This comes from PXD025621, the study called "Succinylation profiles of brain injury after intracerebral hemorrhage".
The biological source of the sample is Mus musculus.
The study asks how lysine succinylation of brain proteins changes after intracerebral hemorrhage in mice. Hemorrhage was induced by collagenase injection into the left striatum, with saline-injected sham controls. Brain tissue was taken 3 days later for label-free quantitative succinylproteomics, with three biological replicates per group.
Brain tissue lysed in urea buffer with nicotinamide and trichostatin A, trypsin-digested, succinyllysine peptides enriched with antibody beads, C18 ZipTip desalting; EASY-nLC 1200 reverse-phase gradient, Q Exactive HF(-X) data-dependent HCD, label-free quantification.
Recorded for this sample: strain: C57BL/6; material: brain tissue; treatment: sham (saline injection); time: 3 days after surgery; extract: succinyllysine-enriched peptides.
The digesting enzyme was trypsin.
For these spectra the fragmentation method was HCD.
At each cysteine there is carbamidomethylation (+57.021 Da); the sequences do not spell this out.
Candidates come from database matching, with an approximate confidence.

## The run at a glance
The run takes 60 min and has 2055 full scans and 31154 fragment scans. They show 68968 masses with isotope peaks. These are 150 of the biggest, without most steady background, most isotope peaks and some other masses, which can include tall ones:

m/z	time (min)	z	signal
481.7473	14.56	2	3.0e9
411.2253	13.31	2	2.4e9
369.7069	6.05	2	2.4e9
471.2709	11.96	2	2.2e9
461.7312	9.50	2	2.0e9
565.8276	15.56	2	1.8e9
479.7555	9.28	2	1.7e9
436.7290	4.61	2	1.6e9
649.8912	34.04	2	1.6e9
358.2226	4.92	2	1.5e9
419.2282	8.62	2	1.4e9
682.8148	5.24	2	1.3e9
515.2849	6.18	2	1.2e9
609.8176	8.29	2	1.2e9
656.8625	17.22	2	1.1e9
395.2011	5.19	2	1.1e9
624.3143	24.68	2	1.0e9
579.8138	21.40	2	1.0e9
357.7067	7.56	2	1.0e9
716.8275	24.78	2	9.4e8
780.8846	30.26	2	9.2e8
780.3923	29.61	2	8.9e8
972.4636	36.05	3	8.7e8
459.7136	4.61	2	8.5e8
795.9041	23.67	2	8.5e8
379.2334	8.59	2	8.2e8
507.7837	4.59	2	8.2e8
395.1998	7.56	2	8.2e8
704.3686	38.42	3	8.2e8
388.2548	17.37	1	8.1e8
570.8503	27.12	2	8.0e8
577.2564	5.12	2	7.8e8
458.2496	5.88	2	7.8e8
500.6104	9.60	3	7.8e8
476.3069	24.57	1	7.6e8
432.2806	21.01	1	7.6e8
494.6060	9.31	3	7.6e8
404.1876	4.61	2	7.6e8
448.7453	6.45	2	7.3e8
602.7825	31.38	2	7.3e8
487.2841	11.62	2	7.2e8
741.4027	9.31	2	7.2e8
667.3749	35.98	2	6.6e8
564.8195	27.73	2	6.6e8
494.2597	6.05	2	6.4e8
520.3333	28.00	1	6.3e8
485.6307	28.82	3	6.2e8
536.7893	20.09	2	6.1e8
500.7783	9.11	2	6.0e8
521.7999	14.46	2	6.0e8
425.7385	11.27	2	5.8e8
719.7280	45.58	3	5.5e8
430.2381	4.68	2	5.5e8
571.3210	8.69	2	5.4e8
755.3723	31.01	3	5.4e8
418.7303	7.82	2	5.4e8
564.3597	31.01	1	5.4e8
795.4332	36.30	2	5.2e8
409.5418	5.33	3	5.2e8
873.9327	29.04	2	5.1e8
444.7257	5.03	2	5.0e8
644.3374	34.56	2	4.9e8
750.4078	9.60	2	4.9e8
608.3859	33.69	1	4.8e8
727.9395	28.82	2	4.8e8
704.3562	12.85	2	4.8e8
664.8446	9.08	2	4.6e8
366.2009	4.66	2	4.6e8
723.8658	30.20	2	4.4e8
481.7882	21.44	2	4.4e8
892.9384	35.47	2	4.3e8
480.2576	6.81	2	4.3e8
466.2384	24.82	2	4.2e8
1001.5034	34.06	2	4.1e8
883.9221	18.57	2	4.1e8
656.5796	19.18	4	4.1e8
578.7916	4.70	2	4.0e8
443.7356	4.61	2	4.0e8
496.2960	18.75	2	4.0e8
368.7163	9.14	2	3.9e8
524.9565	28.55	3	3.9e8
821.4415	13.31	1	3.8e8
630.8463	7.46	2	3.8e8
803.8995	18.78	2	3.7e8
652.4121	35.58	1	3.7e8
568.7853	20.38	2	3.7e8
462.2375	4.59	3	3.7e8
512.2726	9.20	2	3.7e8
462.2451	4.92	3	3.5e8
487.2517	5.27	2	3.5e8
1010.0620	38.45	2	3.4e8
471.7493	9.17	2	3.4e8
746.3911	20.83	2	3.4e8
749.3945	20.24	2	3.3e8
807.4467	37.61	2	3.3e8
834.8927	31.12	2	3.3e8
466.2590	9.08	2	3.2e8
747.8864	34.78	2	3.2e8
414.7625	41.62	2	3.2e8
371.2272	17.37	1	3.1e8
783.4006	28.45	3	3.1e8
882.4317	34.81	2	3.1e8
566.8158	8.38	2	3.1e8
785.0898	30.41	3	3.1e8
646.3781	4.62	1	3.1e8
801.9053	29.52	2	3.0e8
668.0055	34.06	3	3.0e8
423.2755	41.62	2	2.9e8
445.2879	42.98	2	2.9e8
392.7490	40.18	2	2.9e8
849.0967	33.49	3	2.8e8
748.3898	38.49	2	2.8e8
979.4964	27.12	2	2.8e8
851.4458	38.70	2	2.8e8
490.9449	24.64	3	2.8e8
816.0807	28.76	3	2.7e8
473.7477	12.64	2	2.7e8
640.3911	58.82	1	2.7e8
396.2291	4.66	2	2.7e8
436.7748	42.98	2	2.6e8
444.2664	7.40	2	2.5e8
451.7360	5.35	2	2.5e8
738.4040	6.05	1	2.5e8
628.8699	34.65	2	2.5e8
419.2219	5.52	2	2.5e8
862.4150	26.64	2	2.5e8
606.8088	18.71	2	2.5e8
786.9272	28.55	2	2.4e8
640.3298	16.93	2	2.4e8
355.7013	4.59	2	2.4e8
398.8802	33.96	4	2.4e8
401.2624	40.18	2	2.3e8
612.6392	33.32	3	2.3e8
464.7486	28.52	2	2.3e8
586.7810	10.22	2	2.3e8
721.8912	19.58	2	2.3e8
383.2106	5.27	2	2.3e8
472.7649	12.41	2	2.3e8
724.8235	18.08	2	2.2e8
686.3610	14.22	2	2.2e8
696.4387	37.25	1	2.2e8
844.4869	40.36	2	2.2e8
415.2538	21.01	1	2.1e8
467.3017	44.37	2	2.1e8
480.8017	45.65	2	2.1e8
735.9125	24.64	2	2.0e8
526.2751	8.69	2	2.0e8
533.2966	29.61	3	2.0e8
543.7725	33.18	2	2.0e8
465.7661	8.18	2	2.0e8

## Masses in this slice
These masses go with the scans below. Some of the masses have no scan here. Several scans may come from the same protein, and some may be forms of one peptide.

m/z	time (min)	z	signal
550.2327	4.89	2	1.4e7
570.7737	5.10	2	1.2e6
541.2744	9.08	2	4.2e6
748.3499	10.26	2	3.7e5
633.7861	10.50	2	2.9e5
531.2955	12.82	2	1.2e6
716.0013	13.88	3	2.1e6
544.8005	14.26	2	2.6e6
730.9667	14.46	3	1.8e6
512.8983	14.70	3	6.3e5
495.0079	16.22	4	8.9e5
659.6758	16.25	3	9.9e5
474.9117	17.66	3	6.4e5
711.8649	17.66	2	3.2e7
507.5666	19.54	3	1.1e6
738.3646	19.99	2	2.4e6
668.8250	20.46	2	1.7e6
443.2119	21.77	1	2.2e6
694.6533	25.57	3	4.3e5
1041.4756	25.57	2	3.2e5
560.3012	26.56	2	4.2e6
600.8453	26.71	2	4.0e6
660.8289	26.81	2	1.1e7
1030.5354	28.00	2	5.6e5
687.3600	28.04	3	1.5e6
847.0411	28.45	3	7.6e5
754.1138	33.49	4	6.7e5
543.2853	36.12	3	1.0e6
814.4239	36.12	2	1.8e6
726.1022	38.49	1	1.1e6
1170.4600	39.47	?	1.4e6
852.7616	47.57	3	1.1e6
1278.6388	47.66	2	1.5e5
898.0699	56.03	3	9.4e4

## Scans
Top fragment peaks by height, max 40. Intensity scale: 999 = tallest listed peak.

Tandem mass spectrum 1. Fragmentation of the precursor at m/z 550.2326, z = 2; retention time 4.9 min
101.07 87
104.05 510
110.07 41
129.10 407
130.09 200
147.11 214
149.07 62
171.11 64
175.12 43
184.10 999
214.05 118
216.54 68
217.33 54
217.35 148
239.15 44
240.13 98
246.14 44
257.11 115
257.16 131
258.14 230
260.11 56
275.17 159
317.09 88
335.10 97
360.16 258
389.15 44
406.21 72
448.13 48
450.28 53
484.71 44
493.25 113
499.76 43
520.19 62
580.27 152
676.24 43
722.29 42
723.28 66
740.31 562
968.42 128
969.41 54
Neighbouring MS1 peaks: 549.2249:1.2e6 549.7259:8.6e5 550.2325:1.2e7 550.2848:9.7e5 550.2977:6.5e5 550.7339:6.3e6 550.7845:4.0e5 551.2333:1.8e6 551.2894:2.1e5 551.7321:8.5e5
Peak identities:
101.07 Q immonium
104.05 M immonium
129.10 y1-H2O
130.09 y1-NH3
147.11 y1
257.16 y2-H2O
258.14 y2-NH3
260.11 internal-MQ
275.17 y2
317.09 internal-CSS-H2O
335.10 internal-CSS
360.16 b2
389.15 internal-K(succ)C
406.21 y3
484.71 y7 2+
493.25 y4
520.19 b3
580.27 y5
676.24 b5-H2O
722.29 y6-H2O
723.28 y6-NH3
740.31 y6
968.42 y7
Likeliest peptide: MK(succ)CSSMQK
Est. probability: 99%
From: Albumin (Alb, P07724)

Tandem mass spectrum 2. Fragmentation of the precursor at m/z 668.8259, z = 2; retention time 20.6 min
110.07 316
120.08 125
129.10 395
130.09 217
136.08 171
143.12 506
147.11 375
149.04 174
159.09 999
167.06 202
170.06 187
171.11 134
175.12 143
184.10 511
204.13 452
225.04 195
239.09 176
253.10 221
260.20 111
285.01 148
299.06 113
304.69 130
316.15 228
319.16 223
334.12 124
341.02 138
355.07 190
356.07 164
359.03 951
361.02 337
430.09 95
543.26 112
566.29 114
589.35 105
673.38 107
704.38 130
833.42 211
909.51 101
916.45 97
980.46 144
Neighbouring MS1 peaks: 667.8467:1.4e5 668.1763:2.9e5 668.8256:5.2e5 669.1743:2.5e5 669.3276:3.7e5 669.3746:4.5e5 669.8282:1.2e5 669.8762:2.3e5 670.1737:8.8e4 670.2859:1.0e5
Peak identities:
129.10 y1-H2O
130.09 y1-NH3
143.12 a2
147.11 y1
159.09 W immonium
171.11 b2
260.20 y2
589.35 y4
704.38 y5
833.42 y6
980.46 y7
Likeliest peptide: AVWM(ox)EDTK(succ)LK
Est. probability: 99%
From: Acyl-coenzyme A thioesterase 9, mitochondrial (Acot9, Q9R0X4) (or a close relative)

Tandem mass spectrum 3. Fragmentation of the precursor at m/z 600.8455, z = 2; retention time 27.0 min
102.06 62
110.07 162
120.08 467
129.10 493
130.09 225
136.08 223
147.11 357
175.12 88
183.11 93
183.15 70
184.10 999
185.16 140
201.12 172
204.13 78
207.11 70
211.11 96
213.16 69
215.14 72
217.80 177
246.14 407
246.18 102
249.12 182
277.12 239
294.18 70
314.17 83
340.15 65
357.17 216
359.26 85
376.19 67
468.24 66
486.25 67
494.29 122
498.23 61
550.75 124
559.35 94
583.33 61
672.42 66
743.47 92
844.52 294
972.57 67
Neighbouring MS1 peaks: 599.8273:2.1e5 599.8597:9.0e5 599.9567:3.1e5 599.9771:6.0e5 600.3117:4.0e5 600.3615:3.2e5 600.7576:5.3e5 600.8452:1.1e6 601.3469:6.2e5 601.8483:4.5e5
Peak identities:
102.06 E immonium
129.10 y1-H2O
130.09 y1-NH3
147.11 y1
201.12 a1
246.18 y2
314.17 internal-LAE
340.15 b2-NH3
357.17 b2
359.26 y3
559.35 y5
672.42 y6
743.47 y7
844.52 y8
972.57 y9
Likeliest peptide: K(succ)QTALAELVK
Est. probability: 99%
From: Albumin (Alb, P07724)

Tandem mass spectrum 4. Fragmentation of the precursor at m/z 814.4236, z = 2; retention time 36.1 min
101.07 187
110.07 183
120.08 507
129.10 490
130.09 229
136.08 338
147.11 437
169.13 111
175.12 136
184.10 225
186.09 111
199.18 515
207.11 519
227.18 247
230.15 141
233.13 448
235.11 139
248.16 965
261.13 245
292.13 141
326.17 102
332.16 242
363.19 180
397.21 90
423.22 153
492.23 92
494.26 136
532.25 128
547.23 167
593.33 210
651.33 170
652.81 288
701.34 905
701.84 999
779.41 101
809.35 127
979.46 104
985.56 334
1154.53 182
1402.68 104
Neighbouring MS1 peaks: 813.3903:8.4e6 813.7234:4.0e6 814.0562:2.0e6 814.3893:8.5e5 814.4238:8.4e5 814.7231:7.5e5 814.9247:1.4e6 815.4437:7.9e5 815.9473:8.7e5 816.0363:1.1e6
Peak identities:
129.10 y1-H2O
130.09 y1-NH3
147.11 y1
199.18 a2
227.18 b2
230.15 y2-H2O
248.16 y2
363.19 y3
397.21 internal-PK(succ)A
423.22 internal-PPK(succ)
492.23 y4
494.26 internal-PPK(succ)A
593.33 internal-PPK(succ)AV
652.81 y10 2+
701.34 y11 2+
701.84 y11 2+ M+1
779.41 internal-PPK(succ)AVW
809.35 y6
979.46 y8
Likeliest peptide: ILPPK(succ)AVWMEDTK
Est. probability: 99%
From: Acyl-coenzyme A thioesterase 9, mitochondrial (Acot9, Q9R0X4) (or a close relative)

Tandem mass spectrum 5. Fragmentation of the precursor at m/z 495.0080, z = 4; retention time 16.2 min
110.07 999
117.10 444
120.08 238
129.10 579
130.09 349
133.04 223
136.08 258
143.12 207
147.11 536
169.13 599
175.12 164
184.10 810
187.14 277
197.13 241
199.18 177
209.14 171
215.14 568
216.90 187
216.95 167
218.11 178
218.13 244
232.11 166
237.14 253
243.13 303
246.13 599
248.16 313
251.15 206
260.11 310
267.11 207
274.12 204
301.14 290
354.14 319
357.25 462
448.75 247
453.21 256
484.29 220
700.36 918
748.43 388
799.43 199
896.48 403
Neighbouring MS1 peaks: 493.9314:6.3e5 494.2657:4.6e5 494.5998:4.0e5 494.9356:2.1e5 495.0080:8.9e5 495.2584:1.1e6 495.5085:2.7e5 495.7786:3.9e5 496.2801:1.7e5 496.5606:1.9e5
Peak identities:
110.07 H immonium
129.10 y1-H2O
130.09 y1-NH3
133.04 C(cam) immonium
147.11 y1
232.11 a2
248.16 y2
260.11 b2
354.14 internal-SEH
448.75 y8 2+
453.21 internal-VSEH
484.29 y4
700.36 y6
799.43 y7
896.48 y8
Likeliest peptide: VCLLHEK(succ)TPVSEHVTK
Est. probability: 90%
From: Albumin (Alb, P07724)

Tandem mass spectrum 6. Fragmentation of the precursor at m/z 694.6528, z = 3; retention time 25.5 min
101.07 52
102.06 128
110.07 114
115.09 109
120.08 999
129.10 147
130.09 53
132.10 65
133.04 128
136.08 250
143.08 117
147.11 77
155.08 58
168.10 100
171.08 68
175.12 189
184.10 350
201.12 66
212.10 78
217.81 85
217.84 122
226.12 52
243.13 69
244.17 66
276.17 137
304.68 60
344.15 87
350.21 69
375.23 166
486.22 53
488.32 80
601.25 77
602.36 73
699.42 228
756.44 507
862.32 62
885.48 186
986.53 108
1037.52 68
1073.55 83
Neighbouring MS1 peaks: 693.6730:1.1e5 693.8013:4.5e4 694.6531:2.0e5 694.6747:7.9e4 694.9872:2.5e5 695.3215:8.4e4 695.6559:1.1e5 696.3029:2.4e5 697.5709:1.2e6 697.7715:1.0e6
Peak identities:
102.06 E immonium
115.09 a2
120.08 F immonium
133.04 C(cam) immonium
143.08 b2
155.08 internal-GP
175.12 y1
201.12 internal-VT
212.10 internal-PN
276.17 y2
344.15 internal-DK(succ)
350.21 y6 2+
375.23 y3
486.22 b4
488.32 y4
601.25 b5
602.36 y5
699.42 y6
756.44 y7
862.32 b7
885.48 y8
986.53 y9
1073.55 y10
Likeliest peptide: AADK(succ)DTCFSTEGPNLVTR
Est. probability: 99%
From: Albumin (Alb, P07724)

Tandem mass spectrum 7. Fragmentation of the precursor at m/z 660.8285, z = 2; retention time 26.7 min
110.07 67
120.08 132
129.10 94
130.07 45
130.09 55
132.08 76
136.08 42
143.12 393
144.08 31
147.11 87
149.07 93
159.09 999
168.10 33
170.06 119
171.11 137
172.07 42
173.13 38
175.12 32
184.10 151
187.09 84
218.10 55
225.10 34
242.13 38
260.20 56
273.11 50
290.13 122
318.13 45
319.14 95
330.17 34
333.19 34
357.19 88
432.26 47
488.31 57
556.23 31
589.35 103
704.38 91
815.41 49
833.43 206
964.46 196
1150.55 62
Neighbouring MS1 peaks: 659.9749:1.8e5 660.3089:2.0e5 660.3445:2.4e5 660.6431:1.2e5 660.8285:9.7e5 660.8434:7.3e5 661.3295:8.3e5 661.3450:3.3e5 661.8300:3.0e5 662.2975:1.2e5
Compared with scan 2, the neutral mass is about 15.99 Da lighter. Shared peaks include scan 2's b2, y1, y2, y4, y5 and y6. Shifted by that mass: scan 2's y7 to 964.46.
Peak identities:
129.10 y1-H2O
130.09 y1-NH3
143.12 a2
147.11 y1
159.09 W immonium
171.11 b2
260.20 y2
290.13 internal-WM-CO
318.13 internal-WM
330.17 internal-TK(succ)
357.19 b3
488.31 y3
589.35 y4
704.38 y5
815.41 y6-H2O
833.43 y6
964.46 y7
1150.55 y8
Likeliest peptide: AVWMEDTK(succ)LK
Est. probability: 99%
From: Acyl-coenzyme A thioesterase 9, mitochondrial (Acot9, Q9R0X4) (or a close relative)

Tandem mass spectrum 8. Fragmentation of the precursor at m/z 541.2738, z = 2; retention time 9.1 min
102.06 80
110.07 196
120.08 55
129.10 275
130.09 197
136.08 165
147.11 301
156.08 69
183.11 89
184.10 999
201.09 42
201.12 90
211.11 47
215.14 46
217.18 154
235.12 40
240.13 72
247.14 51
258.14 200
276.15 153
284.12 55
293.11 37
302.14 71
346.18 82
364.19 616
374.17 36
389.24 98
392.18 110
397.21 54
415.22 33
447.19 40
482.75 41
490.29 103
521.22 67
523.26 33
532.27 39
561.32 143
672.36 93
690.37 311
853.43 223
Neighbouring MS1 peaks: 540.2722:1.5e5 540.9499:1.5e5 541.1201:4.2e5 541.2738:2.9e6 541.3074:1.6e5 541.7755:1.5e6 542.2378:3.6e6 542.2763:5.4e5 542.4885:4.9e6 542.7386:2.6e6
Peak identities:
102.06 E immonium
129.10 y1-H2O
130.09 y1-NH3
136.08 Y immonium
147.11 y1
201.09 internal-EA
201.12 a1
215.14 internal-TL
258.14 y2-H2O
276.15 y2
284.12 internal-EAT-H2O
293.11 internal-YE
302.14 internal-EAT
364.19 a2
374.17 b2-H2O
389.24 y3
392.18 b2
415.22 internal-EATL
490.29 y4
521.22 b3
532.27 p-H2O 2+
561.32 y5
672.36 y6-H2O
690.37 y6
853.43 y7
Likeliest peptide: K(succ)YEATLEK
Est. probability: 99%
From: Albumin (Alb, P07724)

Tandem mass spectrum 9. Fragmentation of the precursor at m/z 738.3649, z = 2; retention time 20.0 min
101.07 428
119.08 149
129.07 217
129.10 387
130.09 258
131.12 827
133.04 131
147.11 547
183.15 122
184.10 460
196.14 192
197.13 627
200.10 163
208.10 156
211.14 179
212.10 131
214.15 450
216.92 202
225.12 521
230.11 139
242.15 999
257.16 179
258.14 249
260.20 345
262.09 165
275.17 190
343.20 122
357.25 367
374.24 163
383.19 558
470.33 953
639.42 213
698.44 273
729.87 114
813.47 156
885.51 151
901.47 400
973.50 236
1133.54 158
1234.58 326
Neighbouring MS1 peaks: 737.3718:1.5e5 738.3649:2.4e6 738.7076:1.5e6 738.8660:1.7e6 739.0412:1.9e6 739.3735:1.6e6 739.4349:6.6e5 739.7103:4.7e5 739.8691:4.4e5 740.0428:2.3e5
Peak identities:
101.07 Q immonium
129.10 y1-H2O
130.09 y1-NH3
133.04 C(cam) immonium
147.11 y1
183.15 internal-PL-CO
211.14 internal-PL
212.10 internal-QT-H2O
214.15 a2
225.12 b2-NH3
230.11 internal-QT
242.15 b2
260.20 y2
262.09 internal-TC
343.20 b3
470.33 y4
698.44 y5
813.47 y6
973.50 y7
1133.54 y8
1234.58 y9
Likeliest peptide: LQTCCDK(succ)PLLK
Est. probability: 99%
From: Albumin (Alb, P07724)

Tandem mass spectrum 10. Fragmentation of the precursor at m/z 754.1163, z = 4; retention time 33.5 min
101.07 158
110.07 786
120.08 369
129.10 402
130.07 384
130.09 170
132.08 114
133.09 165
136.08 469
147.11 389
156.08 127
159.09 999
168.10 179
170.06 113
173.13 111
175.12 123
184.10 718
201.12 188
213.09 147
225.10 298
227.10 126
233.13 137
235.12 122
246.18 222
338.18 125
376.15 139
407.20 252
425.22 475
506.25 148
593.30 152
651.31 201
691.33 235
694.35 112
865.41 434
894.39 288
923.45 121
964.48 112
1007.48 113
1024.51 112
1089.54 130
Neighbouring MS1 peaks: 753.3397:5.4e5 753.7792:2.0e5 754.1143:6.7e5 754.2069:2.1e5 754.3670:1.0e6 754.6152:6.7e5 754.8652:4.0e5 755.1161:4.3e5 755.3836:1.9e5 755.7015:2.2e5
Peak identities:
101.07 Q immonium
110.07 H immonium
120.08 F immonium
129.10 y1-H2O
130.09 y1-NH3
147.11 y1
159.09 W immonium
173.13 internal-SL-CO
201.12 internal-SL
225.10 b2
227.10 internal-PE
246.18 y2
338.18 b3
407.20 b4-H2O
425.22 b4
593.30 y5
651.31 b6
694.35 y6
865.41 y8
894.39 b8
923.45 b16-H2O 2+
964.48 y9
1007.48 b9
Likeliest peptide: HSLSPEQDIK(succ)FTGHVSWVGNTSMEVK
Est. probability: 99%
From: Acyl-coenzyme A thioesterase 9, mitochondrial (Acot9, Q9R0X4)

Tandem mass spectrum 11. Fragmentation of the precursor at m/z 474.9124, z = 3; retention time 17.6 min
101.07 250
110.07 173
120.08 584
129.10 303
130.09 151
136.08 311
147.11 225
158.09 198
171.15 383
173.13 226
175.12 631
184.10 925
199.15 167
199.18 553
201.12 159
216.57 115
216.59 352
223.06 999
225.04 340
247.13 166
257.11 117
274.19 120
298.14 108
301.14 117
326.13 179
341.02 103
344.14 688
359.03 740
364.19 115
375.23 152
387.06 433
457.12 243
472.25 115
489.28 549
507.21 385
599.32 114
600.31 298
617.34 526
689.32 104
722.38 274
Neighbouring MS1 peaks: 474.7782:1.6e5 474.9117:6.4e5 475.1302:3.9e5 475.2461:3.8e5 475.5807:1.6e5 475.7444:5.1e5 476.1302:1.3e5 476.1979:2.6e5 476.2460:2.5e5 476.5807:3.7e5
Peak identities:
101.07 Q immonium
136.08 Y immonium
158.09 y1-NH3
175.12 y1
274.19 y2
326.13 b2-H2O
344.14 b2
364.19 internal-YVT
375.23 y3
472.25 y4-NH3
489.28 y4
507.21 b3
599.32 y5-H2O
600.31 y5-NH3
617.34 y5
689.32 b5-H2O
Likeliest peptide: DK(succ)YVTVQNTVR
Est. probability: 99%
From: Acyl-coenzyme A thioesterase 9, mitochondrial (Acot9, Q9R0X4) (or a close relative)

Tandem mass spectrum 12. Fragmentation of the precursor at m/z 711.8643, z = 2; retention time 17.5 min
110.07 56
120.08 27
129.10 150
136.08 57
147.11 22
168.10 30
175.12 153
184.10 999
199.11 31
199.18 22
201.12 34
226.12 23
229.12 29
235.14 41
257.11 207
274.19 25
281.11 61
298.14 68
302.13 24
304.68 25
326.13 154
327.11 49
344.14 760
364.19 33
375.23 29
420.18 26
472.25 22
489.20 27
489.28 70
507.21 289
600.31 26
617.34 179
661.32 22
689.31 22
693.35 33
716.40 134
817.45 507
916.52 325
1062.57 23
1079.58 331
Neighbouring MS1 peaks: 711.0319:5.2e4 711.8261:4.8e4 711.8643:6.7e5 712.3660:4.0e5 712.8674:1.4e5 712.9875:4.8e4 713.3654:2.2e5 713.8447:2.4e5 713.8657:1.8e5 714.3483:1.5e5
The same neutral mass as scan 11, in a different charge state and at about the same time. The peaks in common include scan 11's b2, b3, y1, y2, y3, y4 and y5.
Peak identities:
136.08 Y immonium
175.12 y1
201.12 internal-VT
274.19 y2
326.13 b2-H2O
327.11 b2-NH3
344.14 b2
364.19 internal-YVT
375.23 y3
472.25 y4-NH3
489.20 b3-H2O
489.28 y4
507.21 b3
600.31 y5-NH3
617.34 y5
716.40 y6
817.45 y7
916.52 y8
1079.58 y9
Likeliest peptide: DK(succ)YVTVQNTVR
Est. probability: 99%
From: Acyl-coenzyme A thioesterase 9, mitochondrial (Acot9, Q9R0X4) (or a close relative)

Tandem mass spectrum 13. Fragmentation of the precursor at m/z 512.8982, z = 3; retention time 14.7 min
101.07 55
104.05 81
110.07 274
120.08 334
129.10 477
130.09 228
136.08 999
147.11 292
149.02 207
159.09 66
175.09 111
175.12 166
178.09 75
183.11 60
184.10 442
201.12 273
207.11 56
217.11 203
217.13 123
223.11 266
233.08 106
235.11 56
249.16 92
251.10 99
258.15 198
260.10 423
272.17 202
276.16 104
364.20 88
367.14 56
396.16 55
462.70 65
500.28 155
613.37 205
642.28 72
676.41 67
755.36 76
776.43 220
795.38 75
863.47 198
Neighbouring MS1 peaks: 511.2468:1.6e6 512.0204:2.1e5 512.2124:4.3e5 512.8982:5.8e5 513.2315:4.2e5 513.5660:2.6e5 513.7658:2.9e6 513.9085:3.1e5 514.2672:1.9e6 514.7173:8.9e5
Peak identities:
101.07 Q immonium
104.05 M immonium
110.07 H immonium
120.08 F immonium
129.10 y1-H2O
130.09 y1-NH3
147.11 y1
258.15 y2-H2O
276.16 y2
367.14 internal-HND
642.28 y5
755.36 y6
Likeliest peptide: MK(succ)M(ox)FQLHNDEK
Est. probability: 70%
Other contenders: M(ox)K(succ)MFQLHNDEK, probability 15%
The fragments leave the site open.
From: Acyl-coenzyme A thioesterase 9, mitochondrial (Acot9, Q9R0X4)

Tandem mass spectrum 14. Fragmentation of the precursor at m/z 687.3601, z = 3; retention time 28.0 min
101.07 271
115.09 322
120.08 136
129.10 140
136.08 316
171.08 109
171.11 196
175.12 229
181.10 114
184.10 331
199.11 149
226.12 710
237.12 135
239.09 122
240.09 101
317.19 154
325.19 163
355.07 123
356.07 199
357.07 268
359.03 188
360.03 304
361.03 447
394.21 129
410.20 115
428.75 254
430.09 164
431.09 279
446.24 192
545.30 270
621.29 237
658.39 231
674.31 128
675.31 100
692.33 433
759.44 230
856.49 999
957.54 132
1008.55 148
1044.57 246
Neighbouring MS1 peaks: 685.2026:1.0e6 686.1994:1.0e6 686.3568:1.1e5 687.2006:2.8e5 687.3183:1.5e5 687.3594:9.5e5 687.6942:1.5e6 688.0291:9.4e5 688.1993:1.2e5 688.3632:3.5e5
Peak identities:
101.07 Q immonium
136.08 Y immonium
171.11 internal-TP-CO
175.12 y1
181.10 internal-TP-H2O
199.11 internal-TP
226.12 internal-PQ
237.12 a2
317.19 y3
325.19 internal-PQV
428.75 y8 2+
446.24 y4
545.30 y5
621.29 b4
658.39 y6
674.31 b5-H2O
692.33 b5
759.44 y7
856.49 y8
957.54 y9
1044.57 y10
Likeliest peptide: YTQK(succ)APQVSTPTLVEAAR
Est. probability: 99%
From: Albumin (Alb, P07724)

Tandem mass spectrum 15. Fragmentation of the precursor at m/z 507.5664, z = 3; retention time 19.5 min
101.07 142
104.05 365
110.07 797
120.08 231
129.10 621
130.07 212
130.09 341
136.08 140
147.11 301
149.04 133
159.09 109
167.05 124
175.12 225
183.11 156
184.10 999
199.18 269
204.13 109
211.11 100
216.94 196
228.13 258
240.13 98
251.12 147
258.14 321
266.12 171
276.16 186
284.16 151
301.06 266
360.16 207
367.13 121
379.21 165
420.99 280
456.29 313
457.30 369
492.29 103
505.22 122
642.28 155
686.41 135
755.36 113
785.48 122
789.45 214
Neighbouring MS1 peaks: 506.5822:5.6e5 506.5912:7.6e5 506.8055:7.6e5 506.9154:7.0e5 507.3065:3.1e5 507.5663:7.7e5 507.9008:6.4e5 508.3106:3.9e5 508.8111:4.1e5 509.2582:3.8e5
Peak identities:
101.07 Q immonium
104.05 M immonium
110.07 H immonium
120.08 F immonium
129.10 y1-H2O
130.09 y1-NH3
147.11 y1
258.14 y2-H2O
276.16 y2
360.16 b2
367.13 internal-HND
379.21 internal-QLH
505.22 y4
642.28 y5
755.36 y6
Likeliest peptide: MK(succ)MFQLHNDEK
Est. probability: 99%
From: Acyl-coenzyme A thioesterase 9, mitochondrial (Acot9, Q9R0X4)

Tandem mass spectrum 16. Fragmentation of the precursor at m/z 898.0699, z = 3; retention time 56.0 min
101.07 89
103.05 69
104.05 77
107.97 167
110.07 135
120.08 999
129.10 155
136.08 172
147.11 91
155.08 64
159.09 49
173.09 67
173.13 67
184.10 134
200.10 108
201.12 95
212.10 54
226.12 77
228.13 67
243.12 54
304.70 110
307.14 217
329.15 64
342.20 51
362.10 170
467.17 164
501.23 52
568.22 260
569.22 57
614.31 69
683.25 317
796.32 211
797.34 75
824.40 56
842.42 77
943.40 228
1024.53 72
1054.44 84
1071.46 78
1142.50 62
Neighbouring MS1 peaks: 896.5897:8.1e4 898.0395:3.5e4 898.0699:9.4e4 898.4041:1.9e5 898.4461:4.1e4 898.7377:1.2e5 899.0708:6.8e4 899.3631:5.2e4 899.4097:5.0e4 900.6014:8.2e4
Peak identities:
101.07 Q immonium
104.05 M immonium
120.08 F immonium
129.10 y1-H2O
147.11 y1
155.08 b2-H2O
173.09 b2
173.13 internal-TV-CO
200.10 internal-AQ
201.12 internal-TV
226.12 b3-H2O
307.14 y2
329.15 internal-AEQ
342.20 internal-LK(succ)
362.10 internal-MDD
467.17 y3
501.23 b5
568.22 y4
614.31 b6
683.25 y5
796.32 y6
824.40 b7-H2O
842.42 b7
943.40 y7
1024.53 b9-H2O
1054.44 y8-NH3
1071.46 y8
1142.50 y9
Likeliest peptide: ATAEQLK(succ)TVMDDFAQFLDTCCK
Est. probability: 99%
From: Albumin (Alb, P07724)

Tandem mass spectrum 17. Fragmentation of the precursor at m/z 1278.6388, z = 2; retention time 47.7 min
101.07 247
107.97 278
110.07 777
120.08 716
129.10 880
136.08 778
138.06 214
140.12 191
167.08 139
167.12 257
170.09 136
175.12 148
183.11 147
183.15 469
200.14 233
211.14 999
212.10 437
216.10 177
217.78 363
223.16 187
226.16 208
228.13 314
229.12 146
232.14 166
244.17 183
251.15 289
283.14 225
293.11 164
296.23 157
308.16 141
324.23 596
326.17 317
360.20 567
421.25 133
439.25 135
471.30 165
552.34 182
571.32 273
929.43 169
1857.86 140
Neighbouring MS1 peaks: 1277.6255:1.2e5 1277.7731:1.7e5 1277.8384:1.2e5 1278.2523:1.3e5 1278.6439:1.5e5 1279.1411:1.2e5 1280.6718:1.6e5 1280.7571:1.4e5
Peak identities:
101.07 Q immonium
120.08 F immonium
136.08 Y immonium
175.12 y1
229.12 b2
308.16 b3-H2O
324.23 internal-PLI
326.17 b3
360.20 y3
421.25 b4-H2O
439.25 b4
471.30 internal-PLIF
552.34 b5
929.43 y15 2+
1857.86 y15
Likeliest peptide: EVPLIFPK(succ)TYGESMLYLDGQR
Est. probability: 90%
From: Acyl-coenzyme A thioesterase 9, mitochondrial (Acot9, Q9R0X4) (or a close relative)

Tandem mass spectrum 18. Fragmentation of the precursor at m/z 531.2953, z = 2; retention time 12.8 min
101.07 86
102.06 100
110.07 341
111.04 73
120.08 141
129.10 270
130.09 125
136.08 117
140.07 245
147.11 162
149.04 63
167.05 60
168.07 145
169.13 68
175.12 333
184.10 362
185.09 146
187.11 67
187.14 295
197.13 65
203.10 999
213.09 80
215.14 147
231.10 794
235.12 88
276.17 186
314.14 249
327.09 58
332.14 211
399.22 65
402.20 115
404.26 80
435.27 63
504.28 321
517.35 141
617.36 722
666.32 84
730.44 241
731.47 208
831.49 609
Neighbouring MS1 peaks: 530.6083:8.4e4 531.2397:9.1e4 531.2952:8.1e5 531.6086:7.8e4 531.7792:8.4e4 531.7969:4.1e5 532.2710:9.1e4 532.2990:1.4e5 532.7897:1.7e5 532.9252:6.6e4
Peak identities:
102.06 E immonium
175.12 y1
187.14 internal-TI-CO
197.13 internal-TI-H2O
203.10 a2
213.09 b2-H2O
215.14 internal-TI
231.10 b2
276.17 y2
314.14 b3-H2O
332.14 b3
504.28 y3
617.36 y4
730.44 y5
831.49 y6
Likeliest peptide: TETILK(succ)TR
Est. probability: 99%
From: Olfactomedin 1 (Olfm1, A3KGE4)

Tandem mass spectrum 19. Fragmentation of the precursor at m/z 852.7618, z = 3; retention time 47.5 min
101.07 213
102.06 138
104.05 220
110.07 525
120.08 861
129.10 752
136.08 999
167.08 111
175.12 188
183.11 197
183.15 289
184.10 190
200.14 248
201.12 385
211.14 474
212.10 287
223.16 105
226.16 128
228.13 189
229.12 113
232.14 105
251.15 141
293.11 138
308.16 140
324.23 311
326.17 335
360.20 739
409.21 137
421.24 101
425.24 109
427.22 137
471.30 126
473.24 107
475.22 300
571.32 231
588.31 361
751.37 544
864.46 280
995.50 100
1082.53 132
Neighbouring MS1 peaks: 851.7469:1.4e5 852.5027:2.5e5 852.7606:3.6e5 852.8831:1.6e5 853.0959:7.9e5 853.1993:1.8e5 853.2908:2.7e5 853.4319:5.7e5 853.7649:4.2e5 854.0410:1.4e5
Same neutral mass as scan 17, in a different charge state and at about the same time. The peaks in common include that scan's b2, b3, y1 and y3.
Peak identities:
101.07 Q immonium
102.06 a1
104.05 M immonium
120.08 F immonium
136.08 Y immonium
175.12 y1
183.15 internal-PL-CO
201.12 a2
211.14 internal-PL
229.12 b2
308.16 b3-H2O
324.23 internal-PLI
326.17 b3
360.20 y3
409.21 internal-PK(succ)T-H2O
421.24 b4-H2O
427.22 internal-PK(succ)T
471.30 internal-PLIF
473.24 internal-FPK(succ)
475.22 y4
588.31 y5
751.37 y6
864.46 y7
995.50 y8
1082.53 y9
Likeliest peptide: EVPLIFPK(succ)TYGESMLYLDGQR
Est. probability: 99%
From: Acyl-coenzyme A thioesterase 9, mitochondrial (Acot9, Q9R0X4) (or a close relative)

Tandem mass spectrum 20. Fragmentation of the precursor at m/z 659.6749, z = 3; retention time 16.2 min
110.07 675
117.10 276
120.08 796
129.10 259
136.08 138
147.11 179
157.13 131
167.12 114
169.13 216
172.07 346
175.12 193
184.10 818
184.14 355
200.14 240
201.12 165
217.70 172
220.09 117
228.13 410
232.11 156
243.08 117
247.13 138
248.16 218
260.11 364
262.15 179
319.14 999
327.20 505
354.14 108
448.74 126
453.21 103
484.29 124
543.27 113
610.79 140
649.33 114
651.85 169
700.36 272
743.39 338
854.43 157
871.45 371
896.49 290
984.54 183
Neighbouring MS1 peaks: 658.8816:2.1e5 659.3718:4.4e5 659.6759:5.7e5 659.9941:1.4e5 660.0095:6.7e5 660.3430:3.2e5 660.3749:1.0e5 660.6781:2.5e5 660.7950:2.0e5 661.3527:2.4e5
Same neutral mass as scan 5, in a different charge state and at about the same time. Recurring here: that scan's b2, y1, y2, y4, y6, y8 and y8 2+.
Peak identities:
110.07 H immonium
129.10 y1-H2O
147.11 y1
232.11 a2
248.16 y2
260.11 b2
354.14 internal-SEH
448.74 y8 2+
453.21 internal-VSEH
484.29 y4
649.33 internal-PVSEHV
700.36 y6
896.49 y8
Likeliest peptide: VCLLHEK(succ)TPVSEHVTK
Est. probability: 90%
From: Albumin (Alb, P07724)

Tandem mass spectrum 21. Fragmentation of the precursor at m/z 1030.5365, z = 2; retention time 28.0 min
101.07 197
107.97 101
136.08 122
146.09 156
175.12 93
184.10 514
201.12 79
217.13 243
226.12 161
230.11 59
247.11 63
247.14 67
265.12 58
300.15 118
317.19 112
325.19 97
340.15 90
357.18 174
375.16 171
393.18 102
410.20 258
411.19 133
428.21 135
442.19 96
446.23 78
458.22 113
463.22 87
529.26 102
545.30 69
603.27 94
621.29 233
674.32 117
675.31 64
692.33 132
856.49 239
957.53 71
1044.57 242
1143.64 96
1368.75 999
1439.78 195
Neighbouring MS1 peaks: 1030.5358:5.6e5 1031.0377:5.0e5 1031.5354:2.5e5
Same neutral mass as scan 14, at another charge and at about the same time. Recurring here: that scan's b5, y1, y3, y4, y5, y8, y9 and y10.
Peak identities:
101.07 Q immonium
136.08 Y immonium
175.12 y1
226.12 internal-PQ
230.11 internal-TQ
247.11 b2-H2O
265.12 b2
300.15 internal-K(succ)A
317.19 y3
325.19 internal-PQV
357.18 internal-QK(succ)
375.16 b3-H2O
393.18 b3
428.21 internal-QK(succ)A
446.23 y4
458.22 internal-TQK(succ)
529.26 internal-TQK(succ)A
545.30 y5
603.27 b4-H2O
621.29 b4
674.32 b5-H2O
692.33 b5
856.49 y8
957.53 y9
1044.57 y10
1143.64 y11
1368.75 y13
1439.78 y14
Likeliest peptide: YTQK(succ)APQVSTPTLVEAAR
Est. probability: 99%
From: Albumin (Alb, P07724)

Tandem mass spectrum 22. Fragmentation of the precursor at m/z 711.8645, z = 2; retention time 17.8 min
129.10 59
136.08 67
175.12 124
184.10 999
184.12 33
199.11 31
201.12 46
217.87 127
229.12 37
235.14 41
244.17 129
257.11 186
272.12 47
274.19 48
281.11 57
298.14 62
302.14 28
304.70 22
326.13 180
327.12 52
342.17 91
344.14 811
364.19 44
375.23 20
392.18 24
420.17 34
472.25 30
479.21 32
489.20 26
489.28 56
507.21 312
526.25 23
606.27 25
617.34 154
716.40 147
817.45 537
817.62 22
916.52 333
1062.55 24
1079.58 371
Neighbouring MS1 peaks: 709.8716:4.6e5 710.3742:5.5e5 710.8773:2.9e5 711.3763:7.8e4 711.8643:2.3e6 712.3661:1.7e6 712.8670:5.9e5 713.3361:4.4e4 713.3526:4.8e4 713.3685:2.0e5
The same precursor as scan 12 and at about the same time. The peaks in common include scan 12's y2, y3, y4, y5, y6, y7, y8 and y9.
Peak identities:
136.08 Y immonium
175.12 y1
201.12 internal-VT
274.19 y2
326.13 b2-H2O
327.12 b2-NH3
344.14 b2
364.19 internal-YVT
375.23 y3
392.18 internal-K(succ)Y
472.25 y4-NH3
479.21 a3
489.20 b3-H2O
489.28 y4
507.21 b3
606.27 b4
617.34 y5
716.40 y6
817.45 y7
916.52 y8
1062.55 y9-NH3
1079.58 y9
Likeliest peptide: DK(succ)YVTVQNTVR
Est. probability: 99%
From: Acyl-coenzyme A thioesterase 9, mitochondrial (Acot9, Q9R0X4) (or a close relative)

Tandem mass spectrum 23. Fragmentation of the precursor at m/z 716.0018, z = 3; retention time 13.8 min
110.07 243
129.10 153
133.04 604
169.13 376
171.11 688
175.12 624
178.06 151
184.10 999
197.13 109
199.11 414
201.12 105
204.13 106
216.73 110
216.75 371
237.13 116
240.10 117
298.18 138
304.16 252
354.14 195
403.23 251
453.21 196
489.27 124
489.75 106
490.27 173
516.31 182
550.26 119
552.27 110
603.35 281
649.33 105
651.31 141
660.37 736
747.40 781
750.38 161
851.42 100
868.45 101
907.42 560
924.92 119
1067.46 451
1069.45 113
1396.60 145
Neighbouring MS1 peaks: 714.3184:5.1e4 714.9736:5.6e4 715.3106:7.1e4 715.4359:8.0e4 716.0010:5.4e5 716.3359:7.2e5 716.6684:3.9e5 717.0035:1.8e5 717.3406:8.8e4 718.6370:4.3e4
Peak identities:
110.07 H immonium
133.04 C(cam) immonium
169.13 internal-PV-CO
171.11 a2
175.12 y1
197.13 internal-PV
199.11 b2
201.12 internal-VT
237.13 internal-HV
298.18 b3
304.16 y2
354.14 internal-SEH
403.23 y3
453.21 internal-VSEH
516.31 y4
550.26 internal-PVSEH
603.35 y5
649.33 internal-PVSEHV
651.31 b6
660.37 y6
747.40 y7
750.38 b7
851.42 b8
907.42 y8
924.92 y15 2+
1067.46 y9
1396.60 y11
Likeliest peptide: TPVSEHVTK(succ)CCSGSLVER
Est. probability: 99%
From: Albumin (Alb, P07724)

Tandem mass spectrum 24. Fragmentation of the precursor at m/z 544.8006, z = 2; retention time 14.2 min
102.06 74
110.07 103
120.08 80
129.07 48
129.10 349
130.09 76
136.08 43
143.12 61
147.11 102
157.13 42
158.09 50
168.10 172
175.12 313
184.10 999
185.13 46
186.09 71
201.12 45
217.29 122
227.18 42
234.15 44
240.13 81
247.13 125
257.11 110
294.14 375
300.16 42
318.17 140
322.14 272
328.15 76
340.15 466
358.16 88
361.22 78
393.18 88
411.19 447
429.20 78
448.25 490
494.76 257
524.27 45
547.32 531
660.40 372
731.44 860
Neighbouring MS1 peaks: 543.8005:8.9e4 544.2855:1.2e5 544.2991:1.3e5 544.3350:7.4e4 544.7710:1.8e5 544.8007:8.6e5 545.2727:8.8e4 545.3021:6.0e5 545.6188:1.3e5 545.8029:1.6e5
Peak identities:
102.06 a1
157.13 internal-AL-CO
158.09 y1-NH3
175.12 y1
185.13 internal-AL
300.16 internal-K(succ)A
340.15 b2-H2O
358.16 b2
361.22 y3
411.19 b3-H2O
429.20 b3
448.25 y4
524.27 b4-H2O
547.32 y5
660.40 y6
731.44 y7
Likeliest peptide: EK(succ)ALVSSVR
Est. probability: 99%
From: Albumin (Alb, P07724)

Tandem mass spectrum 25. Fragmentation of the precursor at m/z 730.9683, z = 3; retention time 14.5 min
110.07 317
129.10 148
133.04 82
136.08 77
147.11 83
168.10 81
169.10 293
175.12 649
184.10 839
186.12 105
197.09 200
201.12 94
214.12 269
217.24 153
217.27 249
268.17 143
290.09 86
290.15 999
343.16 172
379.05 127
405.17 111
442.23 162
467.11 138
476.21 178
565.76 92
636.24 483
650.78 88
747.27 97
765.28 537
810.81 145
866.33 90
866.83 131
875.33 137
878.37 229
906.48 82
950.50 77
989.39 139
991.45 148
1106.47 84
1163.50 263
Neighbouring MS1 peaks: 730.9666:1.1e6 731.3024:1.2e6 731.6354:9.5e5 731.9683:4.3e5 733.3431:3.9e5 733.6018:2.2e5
Peak identities:
110.07 H immonium
133.04 C(cam) immonium
175.12 y1
186.12 a2
197.09 b2-NH3
214.12 b2
290.15 y2
343.16 internal-NK(succ)
405.17 y3
442.23 b3
476.21 y4
636.24 y5
650.78 y11 2+
747.27 y6-H2O
765.28 y6
810.81 y13 2+
866.33 y14-H2O 2+
866.83 y14-H2O 2+ M+1
875.33 y14 2+
878.37 y7
989.39 y15 2+
991.45 y8
1106.47 y9
1163.50 y10
Likeliest peptide: VNK(succ)ECCHGDLLECADDR
Est. probability: 99%
From: Albumin (Alb, P07724)

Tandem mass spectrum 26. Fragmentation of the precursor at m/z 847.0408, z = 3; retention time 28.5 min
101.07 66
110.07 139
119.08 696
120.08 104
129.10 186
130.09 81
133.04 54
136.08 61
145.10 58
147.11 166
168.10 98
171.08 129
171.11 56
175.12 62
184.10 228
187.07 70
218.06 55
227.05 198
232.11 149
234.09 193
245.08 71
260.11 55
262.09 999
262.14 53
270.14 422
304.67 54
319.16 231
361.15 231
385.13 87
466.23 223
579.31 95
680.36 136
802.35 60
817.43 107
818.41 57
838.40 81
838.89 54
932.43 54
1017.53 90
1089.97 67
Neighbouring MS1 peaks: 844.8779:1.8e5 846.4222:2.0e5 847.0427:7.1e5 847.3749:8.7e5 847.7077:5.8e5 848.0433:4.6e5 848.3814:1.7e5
Peak identities:
110.07 H immonium
120.08 F immonium
129.10 y1-H2O
130.09 y1-NH3
133.04 C(cam) immonium
147.11 y1
171.11 internal-VA
187.07 internal-AD
232.11 internal-CV-CO
234.09 a2
245.08 internal-DE
260.11 internal-CV
262.09 b2
262.14 y2
319.16 y3
361.15 b3
466.23 y4
579.31 y5
680.36 y6
817.43 y7
932.43 y16 2+
1017.53 y9
1089.97 y19 2+
Likeliest peptide: TCVADESAANCDK(succ)SLHTLFGDK
Est. probability: 99%
From: Albumin (Alb, P07724)

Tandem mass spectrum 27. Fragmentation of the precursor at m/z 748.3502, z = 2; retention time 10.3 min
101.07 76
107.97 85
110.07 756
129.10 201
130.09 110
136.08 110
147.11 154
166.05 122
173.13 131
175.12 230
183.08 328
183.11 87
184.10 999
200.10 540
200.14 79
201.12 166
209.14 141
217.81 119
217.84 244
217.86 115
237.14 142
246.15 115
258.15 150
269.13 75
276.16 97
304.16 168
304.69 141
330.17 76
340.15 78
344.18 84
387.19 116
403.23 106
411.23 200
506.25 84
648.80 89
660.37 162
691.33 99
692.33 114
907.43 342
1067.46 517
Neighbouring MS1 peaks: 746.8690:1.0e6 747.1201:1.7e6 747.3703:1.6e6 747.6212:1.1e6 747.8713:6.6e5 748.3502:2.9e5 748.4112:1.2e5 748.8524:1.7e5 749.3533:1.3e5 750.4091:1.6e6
Against scan 23, the neutral mass is about 650.30 Da lighter. Recurring here: scan 23's y1, y2, y3, y6, y8 and y9. Shifted by that mass: that scan's b8 to 201.12 (b2 here).
Peak identities:
173.13 a2
175.12 y1
183.11 b2-H2O
201.12 b2
258.15 internal-GSL
304.16 y2
403.23 y3
411.23 b3-H2O
660.37 y6
907.43 y8
1067.46 y9
Likeliest peptide: VTK(succ)CCSGSLVER
Est. probability: 90%
From: Albumin (Alb, P07724)

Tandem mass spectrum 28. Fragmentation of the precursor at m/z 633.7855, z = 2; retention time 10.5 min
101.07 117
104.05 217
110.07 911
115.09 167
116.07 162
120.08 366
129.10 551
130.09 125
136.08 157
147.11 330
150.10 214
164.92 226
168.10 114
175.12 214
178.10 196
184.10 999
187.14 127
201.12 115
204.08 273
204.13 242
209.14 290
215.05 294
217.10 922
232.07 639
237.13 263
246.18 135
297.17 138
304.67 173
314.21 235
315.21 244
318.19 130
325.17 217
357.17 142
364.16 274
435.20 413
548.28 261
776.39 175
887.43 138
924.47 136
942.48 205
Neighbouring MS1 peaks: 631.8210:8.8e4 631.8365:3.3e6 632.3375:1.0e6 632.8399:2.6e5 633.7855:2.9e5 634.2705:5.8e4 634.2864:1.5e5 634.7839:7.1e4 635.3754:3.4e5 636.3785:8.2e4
Peak identities:
101.07 Q immonium
104.05 M immonium
129.10 y1-H2O
130.09 y1-NH3
147.11 y1
204.08 a2
204.13 y2
232.07 b2
364.16 y3
435.20 y4
548.28 y5
776.39 y6
887.43 y7-NH3
Likeliest peptide: ACMQK(succ)LACGK
Est. probability: 99%
From: Olfactomedin 1 (Olfm1, A3KGE4)

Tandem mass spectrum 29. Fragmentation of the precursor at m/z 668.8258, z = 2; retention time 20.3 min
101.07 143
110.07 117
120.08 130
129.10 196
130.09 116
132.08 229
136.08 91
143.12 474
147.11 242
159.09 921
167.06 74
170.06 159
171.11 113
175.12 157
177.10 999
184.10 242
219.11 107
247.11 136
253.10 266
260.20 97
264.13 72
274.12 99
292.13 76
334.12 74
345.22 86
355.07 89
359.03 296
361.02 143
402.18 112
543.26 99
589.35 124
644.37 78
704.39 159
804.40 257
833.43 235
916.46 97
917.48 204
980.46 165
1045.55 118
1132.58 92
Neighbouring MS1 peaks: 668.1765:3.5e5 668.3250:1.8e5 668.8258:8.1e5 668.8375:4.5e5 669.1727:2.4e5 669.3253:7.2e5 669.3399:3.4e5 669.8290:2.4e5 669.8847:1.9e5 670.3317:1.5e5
Same precursor as scan 2 and at about the same time. Recurring here: scan 2's b2, y1, y2, y4, y5, y6 and y7.
Peak identities:
129.10 y1-H2O
130.09 y1-NH3
143.12 a2
147.11 y1
159.09 W immonium
171.11 b2
260.20 y2
589.35 y4
704.39 y5
833.43 y6
916.46 y7-CH4SO
980.46 y7
Likeliest peptide: AVWM(ox)EDTK(succ)LK
Est. probability: 99%
From: Acyl-coenzyme A thioesterase 9, mitochondrial (Acot9, Q9R0X4) (or a close relative)

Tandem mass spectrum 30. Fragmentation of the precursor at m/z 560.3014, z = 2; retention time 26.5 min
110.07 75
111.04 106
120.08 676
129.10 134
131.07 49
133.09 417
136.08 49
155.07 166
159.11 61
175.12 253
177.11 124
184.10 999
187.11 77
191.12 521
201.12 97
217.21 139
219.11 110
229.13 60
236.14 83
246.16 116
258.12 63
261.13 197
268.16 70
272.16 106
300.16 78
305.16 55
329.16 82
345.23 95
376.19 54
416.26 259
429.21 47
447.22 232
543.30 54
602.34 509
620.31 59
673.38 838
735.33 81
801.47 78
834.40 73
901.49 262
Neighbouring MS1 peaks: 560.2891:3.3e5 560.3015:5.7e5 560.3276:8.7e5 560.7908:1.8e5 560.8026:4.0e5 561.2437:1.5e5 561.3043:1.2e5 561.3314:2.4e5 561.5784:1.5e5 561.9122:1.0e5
Peak identities:
120.08 F immonium
175.12 y1
191.12 a2
219.11 b2
229.13 y2-NH3
246.16 y2
258.12 internal-AW
272.16 internal-K(succ)A-CO
300.16 internal-K(succ)A
329.16 internal-AWA
345.23 y3
376.19 internal-FK(succ)
416.26 y4
429.21 b3-H2O
447.22 b3
602.34 y5
673.38 y6
901.49 y7
Likeliest peptide: AFK(succ)AWAVAR
Est. probability: 99%
From: Albumin (Alb, P07724)

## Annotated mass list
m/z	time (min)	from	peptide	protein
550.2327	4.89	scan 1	MK(succ)CSSMQK	Alb
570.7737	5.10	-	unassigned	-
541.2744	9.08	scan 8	K(succ)YEATLEK	Alb
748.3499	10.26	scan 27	VTK(succ)CCSGSLVER	Alb
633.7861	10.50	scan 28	ACMQK(succ)LACGK	Olfm1
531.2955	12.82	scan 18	TETILK(succ)TR	Olfm1
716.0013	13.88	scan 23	TPVSEHVTK(succ)CCSGSLVER	Alb
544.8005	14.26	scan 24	EK(succ)ALVSSVR	Alb
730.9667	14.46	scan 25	VNK(succ)ECCHGDLLECADDR	Alb
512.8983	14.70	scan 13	MK(succ)M(ox)FQLHNDEK (site uncertain)	Acot9
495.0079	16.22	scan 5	VCLLHEK(succ)TPVSEHVTK	Alb
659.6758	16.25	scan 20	VCLLHEK(succ)TPVSEHVTK	Alb
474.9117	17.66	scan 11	DK(succ)YVTVQNTVR	Acot9 (or a close relative)
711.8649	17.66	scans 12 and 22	DK(succ)YVTVQNTVR	Acot9 (or a close relative)
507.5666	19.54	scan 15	MK(succ)MFQLHNDEK	Acot9
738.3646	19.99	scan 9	LQTCCDK(succ)PLLK	Alb
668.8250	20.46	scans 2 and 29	AVWM(ox)EDTK(succ)LK	Acot9 (or a close relative)
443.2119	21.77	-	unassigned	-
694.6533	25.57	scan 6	AADK(succ)DTCFSTEGPNLVTR	Alb
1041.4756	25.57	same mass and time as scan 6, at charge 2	AADK(succ)DTCFSTEGPNLVTR	Alb
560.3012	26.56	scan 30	AFK(succ)AWAVAR	Alb
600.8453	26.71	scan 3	K(succ)QTALAELVK	Alb
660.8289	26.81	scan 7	AVWMEDTK(succ)LK	Acot9 (or a close relative)
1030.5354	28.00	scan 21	YTQK(succ)APQVSTPTLVEAAR	Alb
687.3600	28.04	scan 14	YTQK(succ)APQVSTPTLVEAAR	Alb
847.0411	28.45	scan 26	TCVADESAANCDK(succ)SLHTLFGDK	Alb
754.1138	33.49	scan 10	HSLSPEQDIK(succ)FTGHVSWVGNTSMEVK	Acot9
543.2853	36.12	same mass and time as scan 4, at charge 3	ILPPK(succ)AVWMEDTK	Acot9 (or a close relative)
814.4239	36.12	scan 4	ILPPK(succ)AVWMEDTK	Acot9 (or a close relative)
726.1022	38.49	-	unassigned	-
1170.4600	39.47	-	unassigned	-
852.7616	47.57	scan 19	EVPLIFPK(succ)TYGESMLYLDGQR	Acot9 (or a close relative)
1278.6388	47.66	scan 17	EVPLIFPK(succ)TYGESMLYLDGQR	Acot9 (or a close relative)
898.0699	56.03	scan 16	ATAEQLK(succ)TVMDDFAQFLDTCCK	Alb

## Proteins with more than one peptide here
- Scans 1, 3, 5, 6, 8, 9, 14, 16, 20, 21, 23, 24, 25, 26, 27 and 30: 14 peptides of Albumin (Alb, P07724). These scans cover residues 76-97, 211-219, 222-229, 234-242, 265-281, 299-309, 376-383, 435-452, 484-508, 549-558 and 563-602 of its 608 residues.
- Scans 2, 4, 7, 10, 11, 12, 13, 15, 17, 19, 22 and 29: 6 peptides of Acyl-coenzyme A thioesterase 9, mitochondrial (Acot9, Q9R0X4). These scans cover residues 101-111, 156-192, 280-294 and 400-420 of its 439 residues. 4 of the peptides could also come from a close relative.
- Scans 18 and 28: 2 peptides of Olfactomedin 1 (Olfm1, A3KGE4). These scans cover residues 177-186 and 284-291 of its 442 residues.